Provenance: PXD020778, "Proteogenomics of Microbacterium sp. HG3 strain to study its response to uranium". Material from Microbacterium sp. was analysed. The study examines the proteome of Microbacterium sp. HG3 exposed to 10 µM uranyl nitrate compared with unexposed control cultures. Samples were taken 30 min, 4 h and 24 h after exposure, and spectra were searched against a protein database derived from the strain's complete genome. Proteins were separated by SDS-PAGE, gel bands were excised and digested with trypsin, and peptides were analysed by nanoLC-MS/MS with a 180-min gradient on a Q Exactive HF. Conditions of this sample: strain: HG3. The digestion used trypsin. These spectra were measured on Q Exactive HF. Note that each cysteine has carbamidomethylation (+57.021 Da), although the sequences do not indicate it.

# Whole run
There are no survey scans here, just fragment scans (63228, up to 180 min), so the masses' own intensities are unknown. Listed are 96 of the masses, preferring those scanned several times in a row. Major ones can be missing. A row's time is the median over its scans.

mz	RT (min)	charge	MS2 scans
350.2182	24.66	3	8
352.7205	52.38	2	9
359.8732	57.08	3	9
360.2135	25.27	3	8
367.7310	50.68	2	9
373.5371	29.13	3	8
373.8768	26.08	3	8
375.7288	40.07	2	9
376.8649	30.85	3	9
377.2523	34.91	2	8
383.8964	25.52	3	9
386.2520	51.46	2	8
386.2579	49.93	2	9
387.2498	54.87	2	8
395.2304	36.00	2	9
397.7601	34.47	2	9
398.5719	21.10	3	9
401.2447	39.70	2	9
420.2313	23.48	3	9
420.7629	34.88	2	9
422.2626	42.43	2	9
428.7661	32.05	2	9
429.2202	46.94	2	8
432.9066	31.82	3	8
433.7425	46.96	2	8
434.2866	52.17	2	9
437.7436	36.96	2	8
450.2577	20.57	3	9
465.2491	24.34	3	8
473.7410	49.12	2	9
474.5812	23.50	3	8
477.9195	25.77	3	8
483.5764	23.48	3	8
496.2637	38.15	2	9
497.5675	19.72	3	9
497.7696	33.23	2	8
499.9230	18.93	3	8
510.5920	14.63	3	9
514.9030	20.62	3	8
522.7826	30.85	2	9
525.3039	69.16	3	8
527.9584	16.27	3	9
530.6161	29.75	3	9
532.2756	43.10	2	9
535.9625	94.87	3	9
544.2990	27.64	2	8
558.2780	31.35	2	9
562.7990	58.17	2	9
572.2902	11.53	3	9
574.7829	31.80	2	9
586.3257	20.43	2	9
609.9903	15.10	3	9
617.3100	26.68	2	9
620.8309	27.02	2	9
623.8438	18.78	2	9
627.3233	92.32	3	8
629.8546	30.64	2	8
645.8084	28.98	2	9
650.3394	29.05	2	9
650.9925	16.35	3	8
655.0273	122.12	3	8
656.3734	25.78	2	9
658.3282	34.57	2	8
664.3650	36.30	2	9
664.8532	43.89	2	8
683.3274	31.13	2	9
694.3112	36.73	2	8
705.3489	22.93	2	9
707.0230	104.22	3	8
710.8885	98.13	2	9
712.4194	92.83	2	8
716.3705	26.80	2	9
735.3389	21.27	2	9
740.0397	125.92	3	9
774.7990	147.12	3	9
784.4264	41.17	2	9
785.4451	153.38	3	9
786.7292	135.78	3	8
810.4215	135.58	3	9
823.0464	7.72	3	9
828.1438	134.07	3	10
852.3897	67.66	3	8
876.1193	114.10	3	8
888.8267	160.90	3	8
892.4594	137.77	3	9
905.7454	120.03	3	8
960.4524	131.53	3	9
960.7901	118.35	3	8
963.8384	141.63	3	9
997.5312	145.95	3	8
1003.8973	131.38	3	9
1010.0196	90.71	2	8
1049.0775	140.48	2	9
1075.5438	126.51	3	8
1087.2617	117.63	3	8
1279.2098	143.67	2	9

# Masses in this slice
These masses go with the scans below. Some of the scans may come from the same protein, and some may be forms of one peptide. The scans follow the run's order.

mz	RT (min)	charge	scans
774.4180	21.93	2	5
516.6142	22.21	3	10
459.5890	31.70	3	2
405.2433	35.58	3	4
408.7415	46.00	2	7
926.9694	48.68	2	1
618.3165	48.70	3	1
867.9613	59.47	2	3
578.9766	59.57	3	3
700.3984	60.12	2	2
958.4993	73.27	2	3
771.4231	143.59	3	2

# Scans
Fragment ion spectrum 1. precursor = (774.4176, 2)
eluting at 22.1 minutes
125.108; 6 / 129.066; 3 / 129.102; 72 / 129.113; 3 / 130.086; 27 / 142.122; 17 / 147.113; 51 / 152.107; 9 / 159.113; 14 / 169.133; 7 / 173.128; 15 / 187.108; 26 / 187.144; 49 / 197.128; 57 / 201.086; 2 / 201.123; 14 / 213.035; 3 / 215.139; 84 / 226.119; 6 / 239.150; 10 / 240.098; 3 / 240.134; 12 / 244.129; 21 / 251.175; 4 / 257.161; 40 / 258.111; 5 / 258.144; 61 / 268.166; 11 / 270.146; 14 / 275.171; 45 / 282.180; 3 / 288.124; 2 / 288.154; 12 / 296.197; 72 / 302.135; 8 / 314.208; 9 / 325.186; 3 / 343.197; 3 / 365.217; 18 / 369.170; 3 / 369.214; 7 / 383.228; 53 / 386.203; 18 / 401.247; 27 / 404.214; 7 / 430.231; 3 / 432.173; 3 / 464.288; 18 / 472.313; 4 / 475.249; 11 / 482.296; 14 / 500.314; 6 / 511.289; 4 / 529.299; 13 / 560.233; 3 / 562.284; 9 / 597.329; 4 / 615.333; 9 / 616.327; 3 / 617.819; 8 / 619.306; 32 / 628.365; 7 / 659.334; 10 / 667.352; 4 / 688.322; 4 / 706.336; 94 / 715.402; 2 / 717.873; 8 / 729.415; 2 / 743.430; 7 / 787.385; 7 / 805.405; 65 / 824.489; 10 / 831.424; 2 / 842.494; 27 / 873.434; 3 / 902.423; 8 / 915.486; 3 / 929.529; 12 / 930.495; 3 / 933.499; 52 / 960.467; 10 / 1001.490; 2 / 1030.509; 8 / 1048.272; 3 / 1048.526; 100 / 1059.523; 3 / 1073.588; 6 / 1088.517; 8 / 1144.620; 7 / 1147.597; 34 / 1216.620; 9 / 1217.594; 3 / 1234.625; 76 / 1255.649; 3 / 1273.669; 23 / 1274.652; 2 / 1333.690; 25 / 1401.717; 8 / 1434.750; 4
Best hit: LTVSVDKVSGSAEQK (0.99)
Assigned peaks: 129.102 is y_1-H2O, 130.086 is y_1-NH3, 147.113 is y_1, 159.113 is internal VS-CO, 173.128 is internal TV-CO, 187.108 is internal VS, 187.144 is a_2, 197.128 is b_2-H2O, 201.086 is internal AE, 201.123 is internal TV, 215.139 is b_2, 244.129 is internal DK, 257.161 is y_2-H2O, 258.144 is y_2-NH3, 270.146 is internal TVS-H2O, 275.171 is y_2, 288.154 is internal TVS, 296.197 is b_3-H2O, 302.135 is internal SVD, 314.208 is b_3, 343.197 is internal VDK, 383.228 is b_4-H2O, 386.203 is y_3-H2O, 404.214 is y_3, 430.231 is internal SVDK, 475.249 is y_4, 482.296 is b_5-H2O, 562.284 is y_5, 597.329 is b_6-H2O, 615.333 is b_6, 617.819 is y_12^2, 619.306 is y_6, 667.352 is y_13^2, 688.322 is y_7-H2O, 706.336 is y_7, 717.873 is y_14^2, 743.430 is b_7, 805.405 is y_8, 824.489 is b_8-H2O, 842.494 is b_8, 915.486 is y_9-H2O, 929.529 is b_9, 933.499 is y_9, 1030.509 is y_10-H2O, 1048.526 is y_10, 1073.588 is b_11, 1144.620 is b_12, 1147.597 is y_11, 1216.620 is y_12-H2O, 1217.594 is y_12-NH3, 1234.625 is y_12, 1255.649 is b_13-H2O, 1273.669 is b_13, 1333.690 is y_13, 1401.717 is b_14, 1434.750 is y_14

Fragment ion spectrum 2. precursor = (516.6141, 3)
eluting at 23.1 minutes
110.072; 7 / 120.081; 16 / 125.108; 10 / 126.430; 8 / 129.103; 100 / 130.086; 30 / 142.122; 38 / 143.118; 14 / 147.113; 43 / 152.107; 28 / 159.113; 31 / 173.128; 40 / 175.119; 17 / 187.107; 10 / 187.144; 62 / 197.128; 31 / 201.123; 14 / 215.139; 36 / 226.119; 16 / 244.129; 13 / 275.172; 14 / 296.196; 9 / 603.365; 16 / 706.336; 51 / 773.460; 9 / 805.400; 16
Same neutral mass as scan 1, at another charge. Recurring here: scan 1's b_2, y_1, y_2, y_7 and y_8.
Best hit: LTVSVDKVSGSAEQK (0.90)
Assigned peaks: 129.103 is y_1-H2O, 130.086 is y_1-NH3, 147.113 is y_1, 159.113 is internal VS-CO, 173.128 is internal TV-CO, 187.107 is internal VS, 187.144 is a_2, 197.128 is b_2-H2O, 201.123 is internal TV, 215.139 is b_2, 244.129 is internal DK, 275.172 is y_2, 296.196 is b_3-H2O, 706.336 is y_7, 805.400 is y_8

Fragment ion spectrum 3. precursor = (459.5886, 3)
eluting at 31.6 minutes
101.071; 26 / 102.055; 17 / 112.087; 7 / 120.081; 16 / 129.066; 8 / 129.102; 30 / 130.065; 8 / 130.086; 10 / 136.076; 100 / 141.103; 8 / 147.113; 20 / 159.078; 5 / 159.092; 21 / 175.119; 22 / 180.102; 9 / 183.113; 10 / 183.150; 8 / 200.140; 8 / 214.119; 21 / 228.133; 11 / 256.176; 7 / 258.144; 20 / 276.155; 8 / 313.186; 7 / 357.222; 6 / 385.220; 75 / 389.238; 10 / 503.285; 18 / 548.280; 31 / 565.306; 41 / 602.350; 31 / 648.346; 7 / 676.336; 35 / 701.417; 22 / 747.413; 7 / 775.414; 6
Best hit: RVEYQVVNLEK (0.99)
Assigned peaks: 101.071 is immonium Q, 102.055 is immonium E, 112.087 is immonium R-NH3, 129.102 is y_1-H2O, 130.086 is y_1-NH3, 136.076 is immonium Y, 147.113 is y_1, 200.140 is internal QV-CO, 214.119 is internal VN, 228.133 is internal QV, 256.176 is b_2, 258.144 is y_2-H2O, 276.155 is y_2, 313.186 is internal VVN, 357.222 is a_3, 385.220 is b_3, 389.238 is y_3, 503.285 is y_4, 548.280 is b_4, 602.350 is y_5, 648.346 is a_5, 676.336 is b_5, 701.417 is y_6, 747.413 is a_6, 775.414 is b_6

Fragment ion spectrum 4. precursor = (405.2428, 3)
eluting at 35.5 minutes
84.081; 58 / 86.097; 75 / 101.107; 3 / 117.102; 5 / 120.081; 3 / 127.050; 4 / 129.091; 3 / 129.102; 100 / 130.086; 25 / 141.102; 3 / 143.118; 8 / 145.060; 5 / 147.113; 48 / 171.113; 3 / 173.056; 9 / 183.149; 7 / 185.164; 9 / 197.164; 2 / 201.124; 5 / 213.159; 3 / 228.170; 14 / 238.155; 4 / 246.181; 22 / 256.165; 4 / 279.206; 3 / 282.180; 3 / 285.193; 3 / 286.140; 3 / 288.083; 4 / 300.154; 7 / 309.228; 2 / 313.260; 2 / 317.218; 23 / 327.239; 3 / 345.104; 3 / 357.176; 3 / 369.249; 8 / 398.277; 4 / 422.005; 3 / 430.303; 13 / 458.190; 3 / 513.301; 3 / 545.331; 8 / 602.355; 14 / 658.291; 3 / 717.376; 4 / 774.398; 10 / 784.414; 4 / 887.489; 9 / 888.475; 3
Best hit: VKVLGN[+0.9840]GDIAVK (0.99)
Assigned peaks: 84.081 is immonium K-NH3, 86.097 is immonium L/I, 101.107 is immonium K, 129.102 is y_1-H2O, 130.086 is y_1-NH3, 143.118 is internal LG-CO, 145.060 is internal GN[+0.9840]-CO, 147.113 is y_1, 171.113 is internal LG, 173.056 is internal GN[+0.9840], 185.164 is internal VL-CO, 213.159 is internal VL, 228.170 is b_2, 246.181 is y_2, 286.140 is internal LGN[+0.9840], 288.083 is internal N[+0.9840]GD, 300.154 is internal DIA, 309.228 is b_3-H2O, 317.218 is y_3, 327.239 is b_3, 345.104 is internal GN[+0.9840]GD, 357.176 is internal GDIA, 398.277 is internal KVLG, 430.303 is y_4, 545.331 is y_5, 602.355 is y_6, 717.376 is y_7, 774.398 is y_8, 784.414 is b_8, 887.489 is y_9

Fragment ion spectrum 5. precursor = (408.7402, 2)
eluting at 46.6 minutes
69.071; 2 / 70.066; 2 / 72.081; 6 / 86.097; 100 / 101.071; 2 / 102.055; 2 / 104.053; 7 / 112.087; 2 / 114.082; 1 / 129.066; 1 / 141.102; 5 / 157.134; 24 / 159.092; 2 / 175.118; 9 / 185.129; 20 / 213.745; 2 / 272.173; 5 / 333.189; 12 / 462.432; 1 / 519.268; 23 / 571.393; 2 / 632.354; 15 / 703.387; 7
Best hit: IAIWSAR (0.99)
Assigned peaks: 86.097 is immonium L/I, 112.087 is immonium R-NH3, 157.134 is a_2, 159.092 is immonium W, 175.118 is y_1, 185.129 is b_2, 333.189 is y_3, 519.268 is y_4, 632.354 is y_5, 703.387 is y_6

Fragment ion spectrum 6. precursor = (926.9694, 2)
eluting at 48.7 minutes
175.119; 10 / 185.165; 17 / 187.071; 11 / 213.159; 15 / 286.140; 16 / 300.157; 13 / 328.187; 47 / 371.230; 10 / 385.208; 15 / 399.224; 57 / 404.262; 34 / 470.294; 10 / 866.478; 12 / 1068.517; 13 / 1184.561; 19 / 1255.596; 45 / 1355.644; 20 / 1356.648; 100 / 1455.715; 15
Best hit: VLDAVTADSDVTFDKTR (0.99)
Assigned peaks: 175.119 is y_1, 185.165 is a_2, 187.071 is internal DA, 213.159 is b_2, 286.140 is internal DAV, 300.157 is internal LDA, 328.187 is b_3, 371.230 is a_4, 399.224 is b_4, 404.262 is y_3, 866.478 is y_7, 1355.644 is y_12

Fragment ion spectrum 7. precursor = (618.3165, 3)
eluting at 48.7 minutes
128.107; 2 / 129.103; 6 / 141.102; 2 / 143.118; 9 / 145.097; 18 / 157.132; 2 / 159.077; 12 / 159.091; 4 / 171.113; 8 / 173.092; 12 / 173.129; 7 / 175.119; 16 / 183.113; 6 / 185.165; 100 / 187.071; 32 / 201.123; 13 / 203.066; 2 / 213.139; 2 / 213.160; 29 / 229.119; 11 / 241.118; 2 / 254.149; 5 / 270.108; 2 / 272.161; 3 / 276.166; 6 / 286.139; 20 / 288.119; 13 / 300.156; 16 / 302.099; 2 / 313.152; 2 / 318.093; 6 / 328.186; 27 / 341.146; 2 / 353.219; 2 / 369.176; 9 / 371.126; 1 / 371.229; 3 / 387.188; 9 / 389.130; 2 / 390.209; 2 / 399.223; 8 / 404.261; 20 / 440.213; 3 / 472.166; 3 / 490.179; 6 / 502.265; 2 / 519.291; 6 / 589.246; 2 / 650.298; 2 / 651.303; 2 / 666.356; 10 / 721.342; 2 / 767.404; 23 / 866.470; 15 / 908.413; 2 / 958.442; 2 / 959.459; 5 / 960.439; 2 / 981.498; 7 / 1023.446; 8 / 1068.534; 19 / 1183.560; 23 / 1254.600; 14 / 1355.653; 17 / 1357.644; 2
The same neutral mass as scan 6, at another charge and at about the same time. Recurring here: scan 6's b_2, b_3, b_4, y_1, y_3, y_7 and y_12.
Best hit: VLDAVTADSDVTFDKTR (0.99)
Assigned peaks: 143.118 is internal AV-CO, 145.097 is internal TA-CO, 159.077 is internal DA-CO, 171.113 is internal AV, 173.092 is internal TA, 173.129 is internal VT-CO, 175.119 is y_1, 183.113 is internal VT-H2O, 185.165 is a_2, 187.071 is internal DA, 201.123 is internal VT, 203.066 is internal DS, 213.160 is b_2, 229.119 is internal LD, 254.149 is internal AVT-H2O, 270.108 is internal TAD-H2O, 272.161 is internal AVT, 276.166 is y_2, 286.139 is internal DAV, 288.119 is internal TAD, 300.156 is internal LDA, 318.093 is internal DSD, 328.186 is b_3, 371.229 is a_4, 387.188 is internal DAVT, 389.130 is internal ADSD, 399.223 is b_4, 404.261 is y_3, 502.265 is y_4-NH3, 519.291 is y_4, 666.356 is y_5, 767.404 is y_6, 866.470 is y_7, 981.498 is y_8, 1068.534 is y_9, 1183.560 is y_10, 1254.600 is y_11, 1355.653 is y_12

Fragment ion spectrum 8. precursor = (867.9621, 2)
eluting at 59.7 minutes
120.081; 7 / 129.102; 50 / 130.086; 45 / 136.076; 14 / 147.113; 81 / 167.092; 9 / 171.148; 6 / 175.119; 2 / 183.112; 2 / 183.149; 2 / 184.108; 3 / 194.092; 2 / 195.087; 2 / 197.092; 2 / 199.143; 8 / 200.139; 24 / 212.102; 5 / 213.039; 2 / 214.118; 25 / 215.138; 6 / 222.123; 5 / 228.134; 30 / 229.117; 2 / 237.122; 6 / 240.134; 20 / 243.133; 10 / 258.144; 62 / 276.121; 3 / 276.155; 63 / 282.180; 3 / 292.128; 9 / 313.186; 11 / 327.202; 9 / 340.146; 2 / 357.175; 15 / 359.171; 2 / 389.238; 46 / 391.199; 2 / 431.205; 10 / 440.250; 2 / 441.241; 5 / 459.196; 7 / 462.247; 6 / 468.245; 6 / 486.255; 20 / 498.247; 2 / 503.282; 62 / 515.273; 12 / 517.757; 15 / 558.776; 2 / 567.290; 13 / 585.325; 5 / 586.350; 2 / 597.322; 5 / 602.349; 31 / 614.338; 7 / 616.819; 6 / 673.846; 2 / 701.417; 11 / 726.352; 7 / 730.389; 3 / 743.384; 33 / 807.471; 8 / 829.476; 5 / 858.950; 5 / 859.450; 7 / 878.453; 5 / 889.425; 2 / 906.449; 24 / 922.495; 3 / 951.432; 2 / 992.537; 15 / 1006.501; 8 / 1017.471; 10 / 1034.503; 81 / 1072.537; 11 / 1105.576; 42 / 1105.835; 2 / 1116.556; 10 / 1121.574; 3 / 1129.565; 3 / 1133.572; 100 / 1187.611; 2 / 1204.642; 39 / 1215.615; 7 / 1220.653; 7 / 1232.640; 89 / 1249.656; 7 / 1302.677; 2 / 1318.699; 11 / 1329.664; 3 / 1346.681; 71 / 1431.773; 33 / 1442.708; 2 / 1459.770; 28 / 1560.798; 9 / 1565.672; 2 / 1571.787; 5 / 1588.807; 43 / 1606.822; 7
Compared with scan 3, this peptide measures about 358.17 Da heavier. Shared peaks include that scan's y_1, y_2, y_3, y_4, y_5 and y_6. Shifted by that mass: scan 3's b_2 to 614.338 (b_5 here), b_3 to 743.384 (b_6 here), b_4 to 906.449 (b_7 here), b_5 to 1034.503 (b_8 here), b_6 to 1133.572 (b_9 here).
Best hit: NPFRVEYQVVNLEK (0.99)
Assigned peaks: 120.081 is immonium F, 129.102 is y_1-H2O, 130.086 is y_1-NH3, 136.076 is immonium Y, 147.113 is y_1, 171.148 is internal VV-CO, 184.108 is a_2, 194.092 is b_2-H2O, 199.143 is internal VV, 200.139 is internal QV-CO, 212.102 is b_2, 214.118 is internal VN, 215.138 is internal LE-CO, 228.134 is internal QV, 229.117 is internal VE, 243.133 is internal LE, 258.144 is y_2-H2O, 276.155 is y_2, 292.128 is internal YQ, 313.186 is internal VVN, 327.202 is internal QVV, 357.175 is internal NLE, 359.171 is b_3, 389.238 is y_3, 391.199 is internal YQV, 441.241 is internal QVVN, 486.255 is y_4-NH3, 498.247 is b_4-NH3, 503.282 is y_4, 515.273 is b_4, 517.757 is b_8^2, 558.776 is b_9-NH3^2, 567.290 is b_9^2, 585.325 is y_5-NH3, 602.349 is y_5, 614.338 is b_5, 616.819 is b_10^2, 673.846 is b_11^2, 701.417 is y_6, 726.352 is b_6-NH3, 730.389 is b_12^2, 743.384 is b_6, 829.476 is y_7, 858.950 is parent-H2O^2, 859.450 is parent-NH3^2, 878.453 is a_7, 889.425 is b_7-NH3, 906.449 is b_7, 992.537 is y_8, 1017.471 is b_8-NH3, 1034.503 is b_8, 1105.576 is a_9, 1116.556 is b_9-NH3, 1121.574 is y_9, 1133.572 is b_9, 1204.642 is a_10, 1215.615 is b_10-NH3, 1220.653 is y_10, 1232.640 is b_10, 1329.664 is b_11-NH3, 1346.681 is b_11, 1431.773 is a_12, 1459.770 is b_12, 1571.787 is b_13-NH3, 1588.807 is b_13

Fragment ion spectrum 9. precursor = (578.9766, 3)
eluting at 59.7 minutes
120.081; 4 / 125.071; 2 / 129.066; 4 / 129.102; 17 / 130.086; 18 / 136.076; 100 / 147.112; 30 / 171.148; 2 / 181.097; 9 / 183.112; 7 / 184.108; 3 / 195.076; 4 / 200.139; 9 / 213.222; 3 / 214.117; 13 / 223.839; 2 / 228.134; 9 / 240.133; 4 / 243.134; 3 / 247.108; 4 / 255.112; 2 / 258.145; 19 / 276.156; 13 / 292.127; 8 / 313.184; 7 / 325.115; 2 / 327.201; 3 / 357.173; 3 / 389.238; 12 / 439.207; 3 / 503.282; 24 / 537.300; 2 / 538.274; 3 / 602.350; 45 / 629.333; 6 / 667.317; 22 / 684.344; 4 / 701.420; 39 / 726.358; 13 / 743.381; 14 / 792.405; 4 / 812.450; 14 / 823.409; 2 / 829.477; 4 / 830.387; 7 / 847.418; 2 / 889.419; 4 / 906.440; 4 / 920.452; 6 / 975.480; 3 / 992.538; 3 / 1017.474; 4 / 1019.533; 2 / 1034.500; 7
The same neutral mass as scan 8, at another charge and at about the same time. Shared peaks include that scan's y_1, y_2, y_3, y_4, y_5, y_6, y_7 and y_8.
Best hit: NPFRVEYQVVNLEK (0.99)
Assigned peaks: 120.081 is immonium F, 129.102 is y_1-H2O, 130.086 is y_1-NH3, 136.076 is immonium Y, 147.112 is y_1, 184.108 is a_2, 195.076 is b_2-NH3, 200.139 is internal QV-CO, 214.117 is internal VN, 228.134 is internal QV, 243.134 is internal LE, 258.145 is y_2-H2O, 276.156 is y_2, 292.127 is internal YQ, 313.184 is internal VVN, 327.201 is internal QVV, 389.238 is y_3, 503.282 is y_4, 602.350 is y_5, 701.420 is y_6, 726.358 is b_6-NH3, 743.381 is b_6, 792.405 is internal PFRVEY, 812.450 is y_7-NH3, 829.477 is y_7, 889.419 is b_7-NH3, 906.440 is b_7, 992.538 is y_8, 1017.474 is b_8-NH3, 1034.500 is b_8

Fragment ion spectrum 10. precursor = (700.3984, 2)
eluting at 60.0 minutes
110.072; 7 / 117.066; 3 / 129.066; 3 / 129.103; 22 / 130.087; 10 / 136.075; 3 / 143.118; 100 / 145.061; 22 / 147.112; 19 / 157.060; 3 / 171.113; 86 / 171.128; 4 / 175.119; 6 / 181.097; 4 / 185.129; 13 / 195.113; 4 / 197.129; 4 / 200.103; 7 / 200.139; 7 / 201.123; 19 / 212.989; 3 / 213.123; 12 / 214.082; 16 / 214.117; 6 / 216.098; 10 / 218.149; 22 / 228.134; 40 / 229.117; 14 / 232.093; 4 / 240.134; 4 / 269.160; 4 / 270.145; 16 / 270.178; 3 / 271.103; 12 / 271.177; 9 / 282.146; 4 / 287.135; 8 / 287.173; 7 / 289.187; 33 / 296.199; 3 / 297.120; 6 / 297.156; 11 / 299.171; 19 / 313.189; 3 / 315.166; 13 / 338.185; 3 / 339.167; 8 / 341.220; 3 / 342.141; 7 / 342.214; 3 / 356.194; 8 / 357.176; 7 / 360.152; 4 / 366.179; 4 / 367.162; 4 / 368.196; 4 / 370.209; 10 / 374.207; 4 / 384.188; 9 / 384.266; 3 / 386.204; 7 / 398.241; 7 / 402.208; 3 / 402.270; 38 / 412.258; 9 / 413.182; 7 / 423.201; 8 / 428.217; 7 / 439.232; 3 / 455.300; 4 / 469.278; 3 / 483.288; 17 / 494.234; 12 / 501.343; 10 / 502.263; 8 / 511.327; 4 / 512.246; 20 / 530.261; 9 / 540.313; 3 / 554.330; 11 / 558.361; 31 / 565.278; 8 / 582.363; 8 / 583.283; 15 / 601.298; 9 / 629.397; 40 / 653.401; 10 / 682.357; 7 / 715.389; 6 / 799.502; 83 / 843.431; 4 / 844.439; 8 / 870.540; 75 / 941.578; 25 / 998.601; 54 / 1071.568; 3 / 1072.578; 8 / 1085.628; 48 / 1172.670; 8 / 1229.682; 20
Best hit: GLGSSGAAVAAGVLAAK (0.99)
Assigned peaks: 117.066 is internal GS-CO, 129.066 is internal GA, 129.103 is y_1-H2O, 130.087 is y_1-NH3, 143.118 is a_2, 145.061 is internal GS, 147.112 is y_1, 171.113 is b_2, 185.129 is internal LA, 200.103 is internal GAA, 200.139 is a_3, 201.123 is y_2-NH3, 214.082 is internal GSS-H2O, 216.098 is internal SGA, 218.149 is y_2, 228.134 is b_3, 232.093 is internal GSS, 270.178 is internal GVL, 271.177 is y_3-H2O, 287.135 is internal SGAA, 287.173 is a_4, 289.187 is y_3, 297.156 is b_4-H2O, 299.171 is internal GAAV, 313.189 is internal AAVA, 315.166 is b_4, 341.220 is internal AGVL, 384.188 is b_5-H2O, 402.270 is y_4, 501.343 is y_5, 502.263 is a_7, 512.246 is b_7-H2O, 530.261 is b_7, 558.361 is y_6, 583.283 is b_8-H2O, 601.298 is b_8, 629.397 is y_7, 682.357 is b_9-H2O, 799.502 is y_9, 870.540 is y_10, 941.578 is y_11, 998.601 is y_12, 1085.628 is y_13, 1172.670 is y_14, 1229.682 is y_15

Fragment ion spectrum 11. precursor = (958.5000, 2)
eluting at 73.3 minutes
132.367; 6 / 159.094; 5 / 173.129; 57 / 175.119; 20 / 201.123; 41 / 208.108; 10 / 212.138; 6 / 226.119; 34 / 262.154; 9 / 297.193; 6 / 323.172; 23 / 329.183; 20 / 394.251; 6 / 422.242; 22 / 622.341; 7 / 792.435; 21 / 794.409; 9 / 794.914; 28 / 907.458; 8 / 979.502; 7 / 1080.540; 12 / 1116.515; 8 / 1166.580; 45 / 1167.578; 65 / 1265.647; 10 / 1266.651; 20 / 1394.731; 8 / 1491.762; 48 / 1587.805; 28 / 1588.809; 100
Best hit: SLQPPQVSTADAVFNVSR (0.99)
Assigned peaks: 173.129 is a_2, 175.119 is y_1, 201.123 is b_2, 226.119 is internal QP, 262.154 is y_2, 323.172 is internal QPP, 329.183 is b_3, 422.242 is internal PPQV, 792.435 is y_7, 794.409 is y_15^2, 907.458 is y_8, 1166.580 is y_11, 1265.647 is y_12, 1587.805 is y_15

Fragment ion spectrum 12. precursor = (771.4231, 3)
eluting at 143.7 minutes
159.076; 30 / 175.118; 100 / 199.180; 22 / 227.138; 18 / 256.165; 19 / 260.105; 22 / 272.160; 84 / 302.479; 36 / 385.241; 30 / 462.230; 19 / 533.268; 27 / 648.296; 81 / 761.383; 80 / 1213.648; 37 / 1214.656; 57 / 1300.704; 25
Best hit: SALLIAALMQSPELLLDATADR (0.90)
Assigned peaks: 159.076 is b_2, 175.118 is y_1, 256.165 is internal IAA, 260.105 is internal MQ, 272.160 is b_3, 385.241 is b_4, 462.230 is y_4, 533.268 is y_5, 648.296 is y_6, 761.383 is y_7, 1213.648 is y_11

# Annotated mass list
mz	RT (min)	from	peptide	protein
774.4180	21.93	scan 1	LTVSVDKVSGSAEQK	rplO
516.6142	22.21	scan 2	LTVSVDKVSGSAEQK	rplO
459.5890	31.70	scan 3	RVEYQVVNLEK	rplO
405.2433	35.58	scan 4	VKVLGN[+0.9840]GDIAVK	rplO
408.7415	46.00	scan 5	IAIWSAR	-
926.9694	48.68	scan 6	VLDAVTADSDVTFDKTR	-
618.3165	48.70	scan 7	VLDAVTADSDVTFDKTR	-
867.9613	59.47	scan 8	NPFRVEYQVVNLEK	rplO
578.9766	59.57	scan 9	NPFRVEYQVVNLEK	rplO
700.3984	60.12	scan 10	GLGSSGAAVAAGVLAAK	thrB
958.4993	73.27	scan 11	SLQPPQVSTADAVFNVSR	thrB
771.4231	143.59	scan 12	SALLIAALMQSPELLLDATADR	thrB

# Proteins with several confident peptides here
- Scans 1, 2, 3, 4, 8 and 9: 4 peptides of 50S ribosomal protein L15 (rplO, A0ACD4B4E9, Microbacterium maritypicum). These scans cover residues 135-148 and 176-202 of its 211 residues.
- Scans 10, 11 and 12: 3 peptides of Homoserine kinase (thrB, A0AAJ5V917, Microbacterium maritypicum). These scans cover residues 107-123 and 198-237 of its 320 residues.